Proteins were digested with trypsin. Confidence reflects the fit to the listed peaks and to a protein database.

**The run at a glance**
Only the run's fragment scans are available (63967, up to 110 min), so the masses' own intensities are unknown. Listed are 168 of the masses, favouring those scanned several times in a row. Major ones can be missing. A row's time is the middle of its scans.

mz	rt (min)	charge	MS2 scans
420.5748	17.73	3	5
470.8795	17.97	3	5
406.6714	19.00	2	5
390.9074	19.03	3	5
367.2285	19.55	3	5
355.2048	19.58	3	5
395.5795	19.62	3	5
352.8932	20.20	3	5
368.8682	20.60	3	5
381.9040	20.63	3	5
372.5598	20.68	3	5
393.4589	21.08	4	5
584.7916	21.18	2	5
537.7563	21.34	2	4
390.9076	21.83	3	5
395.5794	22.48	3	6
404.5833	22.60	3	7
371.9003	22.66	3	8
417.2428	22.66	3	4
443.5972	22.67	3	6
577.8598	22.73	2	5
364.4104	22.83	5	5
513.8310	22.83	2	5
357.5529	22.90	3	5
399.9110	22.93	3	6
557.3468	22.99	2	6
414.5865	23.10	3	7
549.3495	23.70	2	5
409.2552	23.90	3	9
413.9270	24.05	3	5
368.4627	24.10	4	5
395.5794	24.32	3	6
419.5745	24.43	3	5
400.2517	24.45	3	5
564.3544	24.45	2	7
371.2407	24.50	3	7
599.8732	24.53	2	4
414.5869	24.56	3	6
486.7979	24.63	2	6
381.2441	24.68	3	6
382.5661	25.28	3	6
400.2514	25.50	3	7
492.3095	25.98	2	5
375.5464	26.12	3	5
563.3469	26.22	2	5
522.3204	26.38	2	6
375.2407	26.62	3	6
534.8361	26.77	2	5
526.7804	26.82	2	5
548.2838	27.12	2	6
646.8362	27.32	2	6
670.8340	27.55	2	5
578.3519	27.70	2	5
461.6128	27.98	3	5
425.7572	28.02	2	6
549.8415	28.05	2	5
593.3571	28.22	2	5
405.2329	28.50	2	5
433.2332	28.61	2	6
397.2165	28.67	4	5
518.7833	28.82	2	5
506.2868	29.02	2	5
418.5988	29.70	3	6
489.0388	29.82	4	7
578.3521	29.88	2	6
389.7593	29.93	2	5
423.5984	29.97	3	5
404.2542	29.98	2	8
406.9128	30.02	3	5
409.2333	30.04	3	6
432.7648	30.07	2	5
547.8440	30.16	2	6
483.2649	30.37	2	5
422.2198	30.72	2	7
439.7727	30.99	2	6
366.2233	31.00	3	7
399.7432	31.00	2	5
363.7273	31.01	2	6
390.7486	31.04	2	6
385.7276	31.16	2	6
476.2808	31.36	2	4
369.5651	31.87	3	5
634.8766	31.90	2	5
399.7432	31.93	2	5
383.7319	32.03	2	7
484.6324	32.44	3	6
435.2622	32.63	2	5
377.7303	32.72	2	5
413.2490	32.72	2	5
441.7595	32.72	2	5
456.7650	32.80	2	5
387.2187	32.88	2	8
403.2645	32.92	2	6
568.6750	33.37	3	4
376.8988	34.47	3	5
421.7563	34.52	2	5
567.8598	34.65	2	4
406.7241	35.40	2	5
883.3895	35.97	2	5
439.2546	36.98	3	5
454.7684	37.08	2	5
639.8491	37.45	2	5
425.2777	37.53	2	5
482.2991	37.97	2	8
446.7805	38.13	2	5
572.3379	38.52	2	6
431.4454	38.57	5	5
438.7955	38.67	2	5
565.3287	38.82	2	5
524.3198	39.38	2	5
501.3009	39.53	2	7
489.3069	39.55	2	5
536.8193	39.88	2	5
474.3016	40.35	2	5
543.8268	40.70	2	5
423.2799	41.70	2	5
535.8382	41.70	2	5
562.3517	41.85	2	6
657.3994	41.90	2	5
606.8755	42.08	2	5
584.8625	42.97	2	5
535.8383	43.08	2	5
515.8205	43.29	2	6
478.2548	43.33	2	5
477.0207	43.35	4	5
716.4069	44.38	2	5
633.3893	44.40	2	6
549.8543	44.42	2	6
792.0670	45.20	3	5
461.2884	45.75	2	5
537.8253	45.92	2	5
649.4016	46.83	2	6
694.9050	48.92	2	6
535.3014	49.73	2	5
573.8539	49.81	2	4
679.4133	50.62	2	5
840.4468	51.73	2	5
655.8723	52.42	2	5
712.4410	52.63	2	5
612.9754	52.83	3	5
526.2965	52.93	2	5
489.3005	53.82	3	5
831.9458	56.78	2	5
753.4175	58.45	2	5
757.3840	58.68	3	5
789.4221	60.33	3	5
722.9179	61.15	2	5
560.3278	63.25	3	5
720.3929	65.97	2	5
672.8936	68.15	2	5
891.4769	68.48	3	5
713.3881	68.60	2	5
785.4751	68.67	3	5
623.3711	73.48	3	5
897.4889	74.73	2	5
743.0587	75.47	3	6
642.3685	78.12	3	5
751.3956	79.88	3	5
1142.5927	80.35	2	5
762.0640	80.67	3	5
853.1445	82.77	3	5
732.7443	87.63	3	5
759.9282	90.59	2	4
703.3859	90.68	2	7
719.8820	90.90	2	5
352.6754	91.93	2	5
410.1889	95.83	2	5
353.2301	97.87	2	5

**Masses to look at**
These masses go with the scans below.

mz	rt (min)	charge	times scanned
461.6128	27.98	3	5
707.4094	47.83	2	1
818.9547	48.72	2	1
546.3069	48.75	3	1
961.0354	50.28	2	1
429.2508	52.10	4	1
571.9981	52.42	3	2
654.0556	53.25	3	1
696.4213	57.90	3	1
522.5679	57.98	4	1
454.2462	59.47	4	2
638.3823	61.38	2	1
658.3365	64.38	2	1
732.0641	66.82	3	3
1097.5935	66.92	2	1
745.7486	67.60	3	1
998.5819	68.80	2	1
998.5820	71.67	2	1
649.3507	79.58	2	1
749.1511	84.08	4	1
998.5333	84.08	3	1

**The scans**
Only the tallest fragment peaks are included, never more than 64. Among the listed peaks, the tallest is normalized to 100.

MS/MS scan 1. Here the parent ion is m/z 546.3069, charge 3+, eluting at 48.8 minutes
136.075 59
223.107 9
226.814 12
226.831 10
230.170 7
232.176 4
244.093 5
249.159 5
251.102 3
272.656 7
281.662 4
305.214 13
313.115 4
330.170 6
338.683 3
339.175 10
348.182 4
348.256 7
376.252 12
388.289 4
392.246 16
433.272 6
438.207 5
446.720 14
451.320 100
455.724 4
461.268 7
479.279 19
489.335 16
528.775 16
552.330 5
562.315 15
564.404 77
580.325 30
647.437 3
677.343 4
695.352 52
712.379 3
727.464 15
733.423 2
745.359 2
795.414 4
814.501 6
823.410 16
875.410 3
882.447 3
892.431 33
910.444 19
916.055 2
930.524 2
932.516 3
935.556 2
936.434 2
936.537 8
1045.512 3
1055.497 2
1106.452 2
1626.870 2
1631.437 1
Peptide: [TMTpro]-SSTDQSYLK[TMTpro] (99%)
Fragment matches: 136.075: imm. Y, 223.107: SY-CO internal, 244.093: DQ internal, 251.102: SY internal, 305.214: tag ion, 392.246: b1, 451.320: y1, 461.268: b2-H2O, 479.279: b2, 552.330: a3, 562.315: b3-H2O, 564.404: y2, 580.325: b3, 677.343: b4-H2O, 695.352: b4, 727.464: y3, 795.414: a5, 814.501: y4, 823.410: b5, 882.447: a6, 892.431: b6-H2O, 910.444: b6, 1055.497: b7-H2O

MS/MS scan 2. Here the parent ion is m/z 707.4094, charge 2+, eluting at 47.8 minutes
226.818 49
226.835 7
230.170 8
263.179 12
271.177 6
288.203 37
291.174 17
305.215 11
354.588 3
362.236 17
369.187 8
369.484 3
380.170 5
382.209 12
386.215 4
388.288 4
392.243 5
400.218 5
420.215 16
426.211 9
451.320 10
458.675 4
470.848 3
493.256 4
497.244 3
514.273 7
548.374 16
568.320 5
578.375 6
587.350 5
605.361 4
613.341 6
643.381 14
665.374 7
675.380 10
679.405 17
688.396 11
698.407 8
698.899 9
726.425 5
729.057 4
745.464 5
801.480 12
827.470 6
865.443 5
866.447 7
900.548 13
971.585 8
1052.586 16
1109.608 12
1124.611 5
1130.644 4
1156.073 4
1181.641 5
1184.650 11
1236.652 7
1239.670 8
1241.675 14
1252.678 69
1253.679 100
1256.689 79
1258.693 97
Peptide: [TMTpro]-GPQTLVAGPNR (99%)
Fragment matches: 305.215: tag ion, 362.236: b1, 369.187: y3-NH3, 386.215: y3, 426.211: y4-NH3, 497.244: y5-NH3, 514.273: y5, 587.350: b3, 613.341: y6, 688.396: b4, 698.407: prec-H2O++, 698.899: prec-NH3++, 726.425: y7, 801.480: b5, 827.470: y8, 900.548: b6, 971.585: b7, 1052.586: y10

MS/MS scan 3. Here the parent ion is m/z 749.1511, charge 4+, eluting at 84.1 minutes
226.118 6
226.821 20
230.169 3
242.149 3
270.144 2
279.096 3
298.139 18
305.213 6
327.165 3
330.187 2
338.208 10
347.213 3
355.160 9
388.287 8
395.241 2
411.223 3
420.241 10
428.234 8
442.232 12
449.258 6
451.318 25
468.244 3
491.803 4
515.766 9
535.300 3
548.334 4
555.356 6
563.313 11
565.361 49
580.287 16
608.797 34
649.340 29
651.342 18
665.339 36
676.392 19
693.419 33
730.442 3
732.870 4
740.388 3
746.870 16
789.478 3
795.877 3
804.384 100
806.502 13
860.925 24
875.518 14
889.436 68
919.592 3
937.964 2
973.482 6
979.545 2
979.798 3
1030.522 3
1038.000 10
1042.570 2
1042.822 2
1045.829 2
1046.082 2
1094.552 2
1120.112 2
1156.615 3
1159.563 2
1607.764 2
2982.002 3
Peptide: [TMTpro]-TENPHFEGIYDIGPAELLQNK[TMTpro] (99%)
Fragment matches: 226.118: GPA internal, 242.149: LQ internal, 279.096: YD internal, 298.139: PAE internal, 305.213: tag ion, 347.213: y3++, 355.160: GPAE internal, 395.241: y4-NH3++, 411.223: PAEL internal, 442.232: b5++, 451.318: y1, 515.766: b6++, 535.300: b2, 548.334: y2-NH3, 565.361: y2, 580.287: b7++, 608.797: b8++, 649.340: b3, 665.339: b9++, 676.392: y3-NH3, 693.419: y3, 746.870: b10++, 789.478: y4-NH3, 795.877: b11-NH3++, 804.384: b11++, 806.502: y4, 860.925: b12++, 889.436: b13++, 919.592: y5, 937.964: b14++, 973.482: b15++, 1030.522: b6, 1038.000: b16++, 1094.552: b17++, 1159.563: b7, 1607.764: b11

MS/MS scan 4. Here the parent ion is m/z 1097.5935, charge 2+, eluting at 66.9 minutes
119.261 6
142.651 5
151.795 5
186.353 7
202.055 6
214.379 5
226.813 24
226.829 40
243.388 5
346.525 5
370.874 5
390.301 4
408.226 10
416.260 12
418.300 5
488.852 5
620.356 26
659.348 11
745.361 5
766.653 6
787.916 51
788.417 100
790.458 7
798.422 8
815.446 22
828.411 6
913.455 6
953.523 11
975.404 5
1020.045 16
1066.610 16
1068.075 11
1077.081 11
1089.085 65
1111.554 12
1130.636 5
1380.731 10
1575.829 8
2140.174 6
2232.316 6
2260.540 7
Peptide: [TMTpro]-LSDGIYLPTDRNEAIGR (99%)
Fragment matches: 390.301: a1, 416.260: y4, 418.300: b1, 620.356: b3, 659.348: y6, 787.916: y14++, 790.458: b5, 798.422: y7-NH3, 815.446: y7, 913.455: y8-NH3, 953.523: b6, 1066.610: b7, 1089.085: prec-NH3++, 1111.554: y10-NH3

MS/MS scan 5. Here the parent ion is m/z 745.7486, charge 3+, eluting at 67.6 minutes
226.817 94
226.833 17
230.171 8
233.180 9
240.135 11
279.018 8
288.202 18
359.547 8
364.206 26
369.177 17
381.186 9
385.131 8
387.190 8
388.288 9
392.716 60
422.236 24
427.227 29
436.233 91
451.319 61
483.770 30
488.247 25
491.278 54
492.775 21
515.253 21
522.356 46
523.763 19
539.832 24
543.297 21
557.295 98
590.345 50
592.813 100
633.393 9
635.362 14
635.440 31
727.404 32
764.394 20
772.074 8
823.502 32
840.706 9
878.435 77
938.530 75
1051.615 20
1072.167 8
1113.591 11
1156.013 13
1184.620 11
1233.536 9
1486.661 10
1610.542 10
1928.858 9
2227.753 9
Peptide: [TMTpro]-ADVHGSLEAIN[Deamidated]GMLAK[TMTpro] (90%)
Fragment matches: 364.206: b4++, 381.186: VHGS internal, 392.716: b5++, 427.227: b6-H2O++, 436.233: b6++, 451.319: y1, 483.770: b7-H2O++, 491.278: b2, 492.775: b7++, 522.356: y2, 557.295: b8++, 590.345: b3, 592.813: b9++, 635.440: y3, 727.404: b4, 823.502: y5, 938.530: y6, 1051.615: y7, 1113.591: b8, 1184.620: b9

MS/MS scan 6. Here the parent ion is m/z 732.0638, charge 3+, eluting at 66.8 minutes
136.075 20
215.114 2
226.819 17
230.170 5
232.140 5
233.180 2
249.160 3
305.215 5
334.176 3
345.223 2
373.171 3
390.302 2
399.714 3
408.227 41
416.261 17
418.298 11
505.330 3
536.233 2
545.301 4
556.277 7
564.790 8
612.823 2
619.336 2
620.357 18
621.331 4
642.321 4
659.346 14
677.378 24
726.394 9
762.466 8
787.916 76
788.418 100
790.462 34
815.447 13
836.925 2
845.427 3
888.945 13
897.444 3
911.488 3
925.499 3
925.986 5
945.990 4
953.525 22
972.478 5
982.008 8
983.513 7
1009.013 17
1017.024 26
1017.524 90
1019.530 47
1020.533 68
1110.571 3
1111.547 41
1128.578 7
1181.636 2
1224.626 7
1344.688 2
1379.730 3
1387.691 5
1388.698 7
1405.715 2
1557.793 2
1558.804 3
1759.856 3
Same neutral mass as scan 4, at another charge and at about the same time. Shared peaks include that scan's b1, b3, b5, b6, y4, y6, y7 and y14++.
Peptide: [TMTpro]-LSDGIYLPTDRNEAIGR (99%)
Fragment matches: 136.075: imm. Y, 215.114: y2-NH3, 232.140: y2, 305.215: tag ion, 334.176: GIY internal, 345.223: y3, 373.171: SDGI internal, 390.302: a1, 399.714: y7-NH3++, 408.227: y7++, 416.261: y4, 418.298: b1, 505.330: b2, 545.301: y5, 556.277: y10-NH3++, 564.790: y10++, 612.823: y11-NH3++, 620.357: b3, 621.331: y11++, 642.321: y6-NH3, 659.346: y6, 677.378: b4, 726.394: prec-NH3+++, 762.466: a5, 787.916: y14++, 788.418: y14++ isotope, 790.462: b5, 815.447: y7, 845.427: y15++, 888.945: y16++, 953.525: b6, 1110.571: y10-H2O, 1111.547: y10-NH3, 1128.578: y10, 1224.626: y11-NH3, 1379.730: b10, 1387.691: y12-NH3, 1388.698: y12-NH3 isotope, 1557.793: y14-NH3, 1558.804: y14-NH3 isotope, 1759.856: y16-NH3

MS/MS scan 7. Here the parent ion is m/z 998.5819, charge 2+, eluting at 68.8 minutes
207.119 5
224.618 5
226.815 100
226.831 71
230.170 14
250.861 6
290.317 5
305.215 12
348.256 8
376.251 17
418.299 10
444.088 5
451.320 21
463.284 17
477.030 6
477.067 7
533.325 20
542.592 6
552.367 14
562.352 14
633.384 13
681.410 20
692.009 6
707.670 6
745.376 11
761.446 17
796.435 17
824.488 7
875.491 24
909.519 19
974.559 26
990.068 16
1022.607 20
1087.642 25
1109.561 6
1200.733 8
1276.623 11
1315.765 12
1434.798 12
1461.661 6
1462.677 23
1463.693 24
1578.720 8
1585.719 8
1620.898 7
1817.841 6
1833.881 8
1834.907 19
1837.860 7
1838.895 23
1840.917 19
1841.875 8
Peptide: [TMTpro]-ASVAQNVILN[Deamidated]ETK[TMTpro] (99%)
Fragment matches: 305.215: tag ion, 348.256: a1, 376.251: b1, 451.320: y1, 463.284: b2, 552.367: y2, 562.352: b3, 633.384: b4, 681.410: y3, 761.446: b5, 796.435: y4, 875.491: b6, 909.519: y5, 974.559: b7, 990.068: prec-NH3++, 1022.607: y6, 1087.642: b8, 1200.733: b9, 1315.765: b10, 1434.798: y10, 1620.898: y12

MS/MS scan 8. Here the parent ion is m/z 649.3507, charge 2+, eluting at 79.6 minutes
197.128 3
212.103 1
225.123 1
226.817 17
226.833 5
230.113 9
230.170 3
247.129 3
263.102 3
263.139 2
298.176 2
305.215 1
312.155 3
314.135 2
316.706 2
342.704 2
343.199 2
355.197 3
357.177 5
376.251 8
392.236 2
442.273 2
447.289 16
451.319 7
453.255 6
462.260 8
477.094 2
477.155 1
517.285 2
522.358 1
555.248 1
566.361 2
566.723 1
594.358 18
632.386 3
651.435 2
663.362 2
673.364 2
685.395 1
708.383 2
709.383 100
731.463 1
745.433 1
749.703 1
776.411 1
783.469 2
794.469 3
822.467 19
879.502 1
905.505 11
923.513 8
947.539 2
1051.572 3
Peptide: [TMTpro]-AAFDITQLD (99%)
Fragment matches: 212.103: TQ-H2O internal, 230.113: TQ internal, 247.129: y2, 263.102: FD internal, 305.215: tag ion, 343.199: ITQ internal, 357.177: y3-H2O, 376.251: b1, 447.289: b2, 566.361: a3, 594.358: b3, 709.383: b4, 794.469: a5, 822.467: b5, 905.505: b6-H2O, 923.513: b6, 1051.572: b7

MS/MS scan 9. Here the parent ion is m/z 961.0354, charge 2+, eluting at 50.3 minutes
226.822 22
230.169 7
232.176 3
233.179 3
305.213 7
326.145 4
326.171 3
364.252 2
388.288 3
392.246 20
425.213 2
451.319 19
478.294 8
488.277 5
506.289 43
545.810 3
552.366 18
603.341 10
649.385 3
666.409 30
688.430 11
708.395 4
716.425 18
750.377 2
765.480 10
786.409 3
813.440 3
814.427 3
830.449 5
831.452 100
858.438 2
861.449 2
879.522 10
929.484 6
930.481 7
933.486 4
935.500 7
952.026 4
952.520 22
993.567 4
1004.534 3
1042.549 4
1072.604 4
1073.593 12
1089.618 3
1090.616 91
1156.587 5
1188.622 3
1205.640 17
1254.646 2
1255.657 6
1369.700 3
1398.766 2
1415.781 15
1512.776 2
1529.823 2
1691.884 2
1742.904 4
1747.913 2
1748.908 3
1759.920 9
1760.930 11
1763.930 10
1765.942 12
Peptide: [TMTpro]-SNPIDPNNVNTK[TMTpro] (99%)
Fragment matches: 305.213: tag ion, 326.145: PNN internal, 326.171: PID internal, 364.252: a1, 392.246: b1, 425.213: PNNV internal, 451.319: y1, 478.294: a2, 488.277: b2-H2O, 506.289: b2, 545.810: y7++, 552.366: y2, 603.341: b3, 649.385: y3-NH3, 666.409: y3, 688.430: a4, 708.395: y10++, 716.425: b4, 765.480: y4, 813.440: b5-H2O, 814.427: b5-NH3, 831.452: b5, 879.522: y5, 952.026: prec-H2O++, 952.520: prec-NH3++, 993.567: y6, 1042.549: b7, 1072.604: y7-H2O, 1073.593: y7-NH3, 1090.616: y7, 1156.587: b8, 1188.622: y8-NH3, 1205.640: y8, 1255.657: b9, 1369.700: b10, 1415.781: y10, 1529.823: y11

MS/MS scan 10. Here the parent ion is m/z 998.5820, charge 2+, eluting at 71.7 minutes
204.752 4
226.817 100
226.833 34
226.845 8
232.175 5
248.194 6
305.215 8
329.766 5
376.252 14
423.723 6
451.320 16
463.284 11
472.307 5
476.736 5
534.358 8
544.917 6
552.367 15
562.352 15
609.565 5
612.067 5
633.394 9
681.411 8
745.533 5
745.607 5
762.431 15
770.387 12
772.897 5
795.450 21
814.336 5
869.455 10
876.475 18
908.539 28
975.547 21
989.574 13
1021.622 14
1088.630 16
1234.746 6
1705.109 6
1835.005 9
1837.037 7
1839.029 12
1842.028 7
The same precursor as scan 7, but 3 min later. A modification may sit on another residue here, which would move the fragments between the two sites. Shared peaks include that scan's b1, b2, b3, b4, y1, y2 and y3.
Peptide: [TMTpro]-ASVAQ[Deamidated]NVILNETK[TMTpro] (98%)
Fragment matches: 305.215: tag ion, 376.252: b1, 451.320: y1, 463.284: b2, 534.358: a3, 552.367: y2, 562.352: b3, 633.394: b4, 681.411: y3, 762.431: b5, 795.450: y4, 876.475: b6, 908.539: y5, 975.547: b7, 989.574: prec-H2O++, 1021.622: y6, 1088.630: b8, 1234.746: y8

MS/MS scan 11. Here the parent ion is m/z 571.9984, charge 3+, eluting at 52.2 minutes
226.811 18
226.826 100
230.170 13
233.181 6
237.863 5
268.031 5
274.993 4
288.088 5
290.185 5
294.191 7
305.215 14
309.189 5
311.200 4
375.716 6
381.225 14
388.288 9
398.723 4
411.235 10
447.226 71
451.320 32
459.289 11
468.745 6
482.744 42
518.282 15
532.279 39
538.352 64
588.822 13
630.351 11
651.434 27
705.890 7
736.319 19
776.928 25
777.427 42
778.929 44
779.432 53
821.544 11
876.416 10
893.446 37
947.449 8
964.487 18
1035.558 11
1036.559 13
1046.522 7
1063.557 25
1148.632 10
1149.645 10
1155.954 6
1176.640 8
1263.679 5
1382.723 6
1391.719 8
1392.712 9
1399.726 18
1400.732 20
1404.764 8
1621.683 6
Peptide: [TMTpro]-RGEMDAVISK[TMTpro] (99%)
Fragment matches: 305.215: tag ion, 447.226: b5++, 451.320: y1, 482.744: b6++, 532.279: b7++, 538.352: y2, 588.822: b8++, 630.351: b3-NH3, 651.434: y3, 821.544: y5, 876.416: b5-NH3, 893.446: b5, 947.449: b6-NH3, 964.487: b6, 1035.558: a7, 1036.559: a7 isotope, 1046.522: b7-NH3, 1063.557: b7, 1176.640: b8, 1263.679: b9

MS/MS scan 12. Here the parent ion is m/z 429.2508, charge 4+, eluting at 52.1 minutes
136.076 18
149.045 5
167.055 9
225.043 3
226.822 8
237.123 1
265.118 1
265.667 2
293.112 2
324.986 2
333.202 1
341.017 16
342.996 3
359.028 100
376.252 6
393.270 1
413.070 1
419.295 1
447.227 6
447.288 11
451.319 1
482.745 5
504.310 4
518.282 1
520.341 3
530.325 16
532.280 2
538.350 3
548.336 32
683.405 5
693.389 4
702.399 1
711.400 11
The same neutral mass as scan 11, in a different charge state and at about the same time. Shared peaks include that scan's b5++, b6++, b7++, y1 and y2.
Peptide: [TMTpro]-RGEMDAVISK[TMTpro] (90%)
Fragment matches: 447.227: b5++, 451.319: y1, 482.745: b6++, 520.341: y2-H2O, 532.280: b7++, 538.350: y2

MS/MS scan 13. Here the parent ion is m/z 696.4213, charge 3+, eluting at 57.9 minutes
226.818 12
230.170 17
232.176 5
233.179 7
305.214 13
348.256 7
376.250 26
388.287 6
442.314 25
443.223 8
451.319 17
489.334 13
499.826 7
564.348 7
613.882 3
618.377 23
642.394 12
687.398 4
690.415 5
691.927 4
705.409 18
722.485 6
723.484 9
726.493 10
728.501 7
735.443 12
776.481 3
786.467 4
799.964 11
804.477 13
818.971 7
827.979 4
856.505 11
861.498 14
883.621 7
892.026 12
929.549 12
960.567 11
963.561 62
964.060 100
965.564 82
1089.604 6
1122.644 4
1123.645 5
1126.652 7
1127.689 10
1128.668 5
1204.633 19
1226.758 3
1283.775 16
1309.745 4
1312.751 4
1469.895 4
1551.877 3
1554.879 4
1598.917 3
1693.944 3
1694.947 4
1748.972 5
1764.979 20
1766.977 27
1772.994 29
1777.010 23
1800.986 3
Peptide: [TMTpro]-ALESVGVEDK[TMTpro]K[TMTpro] (99%)
Fragment matches: 305.214: tag ion, 348.256: a1, 376.250: b1, 442.314: y2++, 451.319: y1, 489.334: b2, 499.826: y3++, 564.348: y4++, 613.882: y5++, 618.377: b3, 642.394: y6++, 687.398: b4-H2O, 690.415: prec-H2O+++, 691.927: y7++, 705.409: b4, 735.443: y8++, 776.481: a5, 786.467: b5-H2O, 799.964: y9++, 804.477: b5, 818.971: b10++, 856.505: y10++, 861.498: b6, 883.621: y2, 960.567: b7, 1089.604: b8, 1127.689: y4, 1204.633: b9, 1226.758: y5, 1283.775: y6, 1598.917: y9

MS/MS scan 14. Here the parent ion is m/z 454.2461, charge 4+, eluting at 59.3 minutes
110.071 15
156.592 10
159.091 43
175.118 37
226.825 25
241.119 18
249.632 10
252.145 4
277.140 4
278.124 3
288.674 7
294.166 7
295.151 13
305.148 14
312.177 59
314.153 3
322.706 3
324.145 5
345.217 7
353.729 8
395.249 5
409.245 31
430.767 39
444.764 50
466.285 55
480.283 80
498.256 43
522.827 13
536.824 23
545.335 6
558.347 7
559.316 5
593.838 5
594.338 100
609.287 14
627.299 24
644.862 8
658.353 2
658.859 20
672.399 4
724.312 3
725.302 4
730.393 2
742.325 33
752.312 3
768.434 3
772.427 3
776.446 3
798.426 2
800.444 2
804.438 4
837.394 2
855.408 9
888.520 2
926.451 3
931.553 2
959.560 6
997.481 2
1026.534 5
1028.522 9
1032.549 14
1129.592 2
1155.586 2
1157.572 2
Peptide: [TMTpro]-DRIQAALDEWHR (99%)
Fragment matches: 110.071: imm. H, 156.592: y2++, 159.091: imm. W, 175.118: y1, 241.119: y3-NH3++, 249.632: y3++, 288.674: b2++, 294.166: y2-H2O, 295.151: y2-NH3, 305.148: y4-H2O++, 312.177: y2, 314.153: y4++, 324.145: WH internal, 345.217: b3++, 409.245: b4++, 444.764: b5++, 480.283: b6++, 498.256: y3, 536.824: b7++, 559.316: b2-NH3, 594.338: b8++, 609.287: y4-H2O, 627.299: y4, 658.859: b9++, 672.399: b3-NH3, 724.312: y5-H2O, 725.302: y5-NH3, 742.325: y5, 837.394: y6-H2O, 855.408: y6, 888.520: b5, 926.451: y7, 959.560: b6, 997.481: y8

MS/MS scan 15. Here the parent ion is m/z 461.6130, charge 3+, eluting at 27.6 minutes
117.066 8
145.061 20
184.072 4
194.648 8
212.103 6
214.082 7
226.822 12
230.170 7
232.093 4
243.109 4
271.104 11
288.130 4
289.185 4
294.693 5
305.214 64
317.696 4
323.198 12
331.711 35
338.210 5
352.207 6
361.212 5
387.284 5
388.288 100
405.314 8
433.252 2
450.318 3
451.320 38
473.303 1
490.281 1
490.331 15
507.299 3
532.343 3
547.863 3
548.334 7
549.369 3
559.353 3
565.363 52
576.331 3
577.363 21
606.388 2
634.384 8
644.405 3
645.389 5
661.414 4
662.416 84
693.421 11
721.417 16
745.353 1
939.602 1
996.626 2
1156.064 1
Peptide: SGSGK[TMTpro]PNK[TMTpro] (99%)
Fragment matches: 117.066: a2, 145.061: b2, 212.103: PN internal, 214.082: b3-H2O, 232.093: b3, 271.104: b4-H2O, 305.214: tag ion, 323.198: y3-NH3++, 331.711: y3++, 352.207: b5-H2O++, 361.212: b5++, 451.320: y1, 490.331: GK[TMTpro] internal, 547.863: y4++, 548.334: y2-NH3, 559.353: SGK[TMTpro]-H2O internal, 565.363: y2, 577.363: SGK[TMTpro] internal, 634.384: GSGK[TMTpro] internal, 644.405: y3-H2O, 645.389: y3-NH3, 662.416: y3, 693.421: a5, 721.417: b5

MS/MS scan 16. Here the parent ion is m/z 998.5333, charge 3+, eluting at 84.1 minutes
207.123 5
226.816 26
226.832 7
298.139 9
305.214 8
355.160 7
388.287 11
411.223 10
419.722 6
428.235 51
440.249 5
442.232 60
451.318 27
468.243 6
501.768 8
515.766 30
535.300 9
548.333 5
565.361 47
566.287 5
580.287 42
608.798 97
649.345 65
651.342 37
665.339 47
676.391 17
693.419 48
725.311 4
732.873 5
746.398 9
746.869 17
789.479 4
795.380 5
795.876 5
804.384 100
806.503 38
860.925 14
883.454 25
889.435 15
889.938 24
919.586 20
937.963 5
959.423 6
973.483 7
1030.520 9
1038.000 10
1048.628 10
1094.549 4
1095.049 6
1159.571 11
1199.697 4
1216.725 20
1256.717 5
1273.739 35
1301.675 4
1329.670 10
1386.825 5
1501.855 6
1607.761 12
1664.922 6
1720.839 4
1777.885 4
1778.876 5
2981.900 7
The same neutral mass as scan 3, in a different charge state and at about the same time. The peaks in common include that scan's b15++, b16++, b17++, y1, y2, y3, y4 and y5.
Peptide: [TMTpro]-TENPHFEGIYDIGPAELLQNK[TMTpro] (99%)
Fragment matches: 298.139: PAE internal, 305.214: tag ion, 355.160: GPAE internal, 411.223: PAEL internal, 442.232: b5++, 451.318: y1, 515.766: b6++, 535.300: b2, 548.333: y2-NH3, 565.361: y2, 580.287: b7++, 608.798: b8++, 649.345: b3, 665.339: b9++, 676.391: y3-NH3, 693.419: y3, 746.398: b4, 746.869: b10++, 789.479: y4-NH3, 795.380: b11-H2O++, 795.876: b11-NH3++, 804.384: b11++, 806.503: y4, 860.925: b12++, 883.454: b5, 889.435: b13++, 889.938: b13++ isotope, 919.586: y5, 937.963: b14++, 973.483: b15++, 1030.520: b6, 1038.000: b16++, 1048.628: y6, 1094.549: b17++, 1095.049: b17++ isotope, 1159.571: b7, 1199.697: y8-NH3, 1216.725: y8, 1256.717: y9-NH3, 1273.739: y9, 1301.675: a9, 1329.670: b9, 1386.825: y10, 1501.855: y11, 1607.761: b11, 1664.922: y12, 1720.839: b12

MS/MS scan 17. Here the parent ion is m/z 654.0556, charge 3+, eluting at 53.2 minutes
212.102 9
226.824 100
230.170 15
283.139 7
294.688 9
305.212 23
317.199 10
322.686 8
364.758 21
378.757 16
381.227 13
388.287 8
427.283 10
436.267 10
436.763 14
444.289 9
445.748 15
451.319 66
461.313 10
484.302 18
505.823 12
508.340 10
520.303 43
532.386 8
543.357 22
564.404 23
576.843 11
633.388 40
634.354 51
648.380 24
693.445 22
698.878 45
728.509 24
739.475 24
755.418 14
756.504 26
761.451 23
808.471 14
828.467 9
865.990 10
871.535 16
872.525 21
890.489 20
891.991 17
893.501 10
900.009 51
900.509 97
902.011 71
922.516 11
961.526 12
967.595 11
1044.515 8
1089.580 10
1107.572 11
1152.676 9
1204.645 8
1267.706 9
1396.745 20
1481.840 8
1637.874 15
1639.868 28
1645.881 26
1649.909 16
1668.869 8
Peptide: [TMTpro]-RVPVPNANDEIK[TMTpro] (99%)
Fragment matches: 283.139: PNA internal, 305.212: tag ion, 378.757: b4++, 427.283: b5++, 451.319: y1, 461.313: b1, 484.302: b6++, 532.386: a2, 543.357: b2-NH3, 564.404: y2, 576.843: b8++, 634.354: b9++, 648.380: prec-NH3+++, 693.445: y3, 698.878: b10++, 728.509: a4, 739.475: b4-NH3, 755.418: b11++, 756.504: b4, 808.471: y4, 922.516: y5, 967.595: b6, 1089.580: y7-H2O, 1152.676: b8, 1204.645: y8, 1267.706: b9, 1396.745: b10

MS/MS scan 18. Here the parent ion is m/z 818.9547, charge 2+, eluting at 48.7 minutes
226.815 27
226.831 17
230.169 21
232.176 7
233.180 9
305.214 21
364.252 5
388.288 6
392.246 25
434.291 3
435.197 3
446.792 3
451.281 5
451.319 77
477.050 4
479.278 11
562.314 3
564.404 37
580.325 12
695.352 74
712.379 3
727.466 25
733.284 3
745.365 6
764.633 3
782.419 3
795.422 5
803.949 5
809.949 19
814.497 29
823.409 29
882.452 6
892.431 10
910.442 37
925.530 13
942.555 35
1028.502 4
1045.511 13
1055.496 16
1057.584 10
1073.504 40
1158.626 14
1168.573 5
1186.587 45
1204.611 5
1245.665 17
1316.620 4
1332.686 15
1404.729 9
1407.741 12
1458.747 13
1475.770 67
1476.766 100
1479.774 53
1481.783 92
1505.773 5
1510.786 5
The same neutral mass as scan 1, in a different charge state and at about the same time. The peaks in common include scan 1's b3, b4, b5, b6, y1, y2, y3 and y4.
Peptide: [TMTpro]-SSTDQSYLK[TMTpro] (99%)
Fragment matches: 305.214: tag ion, 364.252: a1, 392.246: b1, 434.291: y1-NH3, 451.281: a2, 451.319: y1, 479.278: b2, 562.314: b3-H2O, 564.404: y2, 580.325: b3, 695.352: b4, 727.466: y3, 809.949: prec-H2O++, 814.497: y4, 823.409: b5, 882.452: a6, 892.431: b6-H2O, 910.442: b6, 925.530: y5-NH3, 942.555: y5, 1045.511: a7, 1055.496: b7-H2O, 1057.584: y6, 1073.504: b7, 1158.626: y7, 1168.573: b8-H2O, 1186.587: b8, 1245.665: y8

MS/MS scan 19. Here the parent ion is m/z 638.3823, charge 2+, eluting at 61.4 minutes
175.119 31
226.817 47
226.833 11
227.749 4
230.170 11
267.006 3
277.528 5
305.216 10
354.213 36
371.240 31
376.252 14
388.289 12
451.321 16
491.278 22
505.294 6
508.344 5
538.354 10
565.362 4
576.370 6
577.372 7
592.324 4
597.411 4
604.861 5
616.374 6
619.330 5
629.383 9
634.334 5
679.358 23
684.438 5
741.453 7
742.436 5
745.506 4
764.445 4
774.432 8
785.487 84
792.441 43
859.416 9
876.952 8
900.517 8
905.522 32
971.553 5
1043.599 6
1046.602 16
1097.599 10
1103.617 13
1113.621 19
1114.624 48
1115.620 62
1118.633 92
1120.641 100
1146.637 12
Peptide: [TMTpro]-ADTSLIPVR (99%)
Fragment matches: 175.119: y1, 305.216: tag ion, 354.213: y3-NH3, 371.240: y3, 376.252: b1, 491.278: b2, 592.324: b3, 597.411: y5, 629.383: prec-H2O++, 679.358: b4, 684.438: y6, 764.445: a5, 774.432: b5-H2O, 785.487: y7, 792.441: b5, 900.517: y8, 905.522: b6

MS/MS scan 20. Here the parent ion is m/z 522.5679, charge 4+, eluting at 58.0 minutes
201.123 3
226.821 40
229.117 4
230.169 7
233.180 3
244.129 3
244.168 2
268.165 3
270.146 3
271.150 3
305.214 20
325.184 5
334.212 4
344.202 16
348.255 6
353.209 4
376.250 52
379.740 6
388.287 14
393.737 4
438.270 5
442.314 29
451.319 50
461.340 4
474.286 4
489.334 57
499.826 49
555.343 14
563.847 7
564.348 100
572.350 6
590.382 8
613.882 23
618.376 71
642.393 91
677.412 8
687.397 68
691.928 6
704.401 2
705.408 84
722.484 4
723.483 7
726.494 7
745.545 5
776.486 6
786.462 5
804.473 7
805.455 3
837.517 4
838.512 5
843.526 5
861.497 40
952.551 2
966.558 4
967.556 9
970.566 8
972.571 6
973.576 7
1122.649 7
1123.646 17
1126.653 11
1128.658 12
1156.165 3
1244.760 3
Same neutral mass as scan 13, in a different charge state and at about the same time. Recurring here: scan 13's b6, y1, y2++, y3++, y4++, y5++, y6++ and y7++.
Peptide: [TMTpro]-ALESVGVEDK[TMTpro]K[TMTpro] (99%)
Fragment matches: 201.123: VE-CO internal, 229.117: VE internal, 244.129: SVG internal, 305.214: tag ion, 348.255: a1, 376.250: b1, 442.314: y2++, 451.319: y1, 461.340: a2, 489.334: b2, 499.826: y3++, 555.343: y4-H2O++, 564.348: y4++, 590.382: a3, 613.882: y5++, 618.376: b3, 642.393: y6++, 677.412: a4, 687.397: b4-H2O, 691.928: y7++, 705.408: b4, 776.486: a5, 786.462: b5-H2O, 804.473: b5, 861.497: b6

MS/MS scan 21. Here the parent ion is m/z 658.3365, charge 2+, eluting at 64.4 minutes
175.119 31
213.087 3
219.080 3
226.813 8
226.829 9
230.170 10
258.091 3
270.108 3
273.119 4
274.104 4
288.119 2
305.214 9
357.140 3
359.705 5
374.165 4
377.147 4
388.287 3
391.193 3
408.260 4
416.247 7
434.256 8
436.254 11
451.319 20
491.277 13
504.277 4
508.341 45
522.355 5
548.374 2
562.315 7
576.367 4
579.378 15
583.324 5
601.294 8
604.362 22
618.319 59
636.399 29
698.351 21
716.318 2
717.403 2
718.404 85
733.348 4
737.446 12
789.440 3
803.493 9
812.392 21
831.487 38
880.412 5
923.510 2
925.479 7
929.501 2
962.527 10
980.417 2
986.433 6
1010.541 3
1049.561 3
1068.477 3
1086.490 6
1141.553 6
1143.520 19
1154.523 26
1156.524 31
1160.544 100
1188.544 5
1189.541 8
Peptide: [TMTpro]-MFDNLTDR (99%)
Fragment matches: 175.119: y1, 273.119: y2-NH3, 305.214: tag ion, 374.165: y3-NH3, 377.147: FDN internal, 391.193: y3, 408.260: a1, 436.254: b1, 504.277: y4, 583.324: b2, 601.294: y5-NH3, 618.319: y5, 698.351: b3, 716.318: y6-NH3, 733.348: y6, 812.392: b4, 880.412: y7, 925.479: b5, 1141.553: b7

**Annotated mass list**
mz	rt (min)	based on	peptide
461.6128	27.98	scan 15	SGSGK[TMTpro]PNK[TMTpro]
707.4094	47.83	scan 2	[TMTpro]-GPQTLVAGPNR
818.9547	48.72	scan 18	[TMTpro]-SSTDQSYLK[TMTpro]
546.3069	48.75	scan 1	[TMTpro]-SSTDQSYLK[TMTpro]
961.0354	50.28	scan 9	[TMTpro]-SNPIDPNNVNTK[TMTpro]
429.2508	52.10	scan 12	[TMTpro]-RGEMDAVISK[TMTpro]
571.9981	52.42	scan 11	[TMTpro]-RGEMDAVISK[TMTpro]
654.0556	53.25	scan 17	[TMTpro]-RVPVPNANDEIK[TMTpro]
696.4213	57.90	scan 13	[TMTpro]-ALESVGVEDK[TMTpro]K[TMTpro]
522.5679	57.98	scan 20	[TMTpro]-ALESVGVEDK[TMTpro]K[TMTpro]
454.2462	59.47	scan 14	[TMTpro]-DRIQAALDEWHR
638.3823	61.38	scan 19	[TMTpro]-ADTSLIPVR
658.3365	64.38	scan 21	[TMTpro]-MFDNLTDR
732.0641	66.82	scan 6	[TMTpro]-LSDGIYLPTDRNEAIGR
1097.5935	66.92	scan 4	[TMTpro]-LSDGIYLPTDRNEAIGR
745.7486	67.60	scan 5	[TMTpro]-ADVHGSLEAIN[Deamidated]GMLAK[TMTpro]
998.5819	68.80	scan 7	[TMTpro]-ASVAQNVILN[Deamidated]ETK[TMTpro]
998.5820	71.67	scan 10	[TMTpro]-ASVAQ[Deamidated]NVILNETK[TMTpro]
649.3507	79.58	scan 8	[TMTpro]-AAFDITQLD
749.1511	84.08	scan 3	[TMTpro]-TENPHFEGIYDIGPAELLQNK[TMTpro]
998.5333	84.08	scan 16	[TMTpro]-TENPHFEGIYDIGPAELLQNK[TMTpro]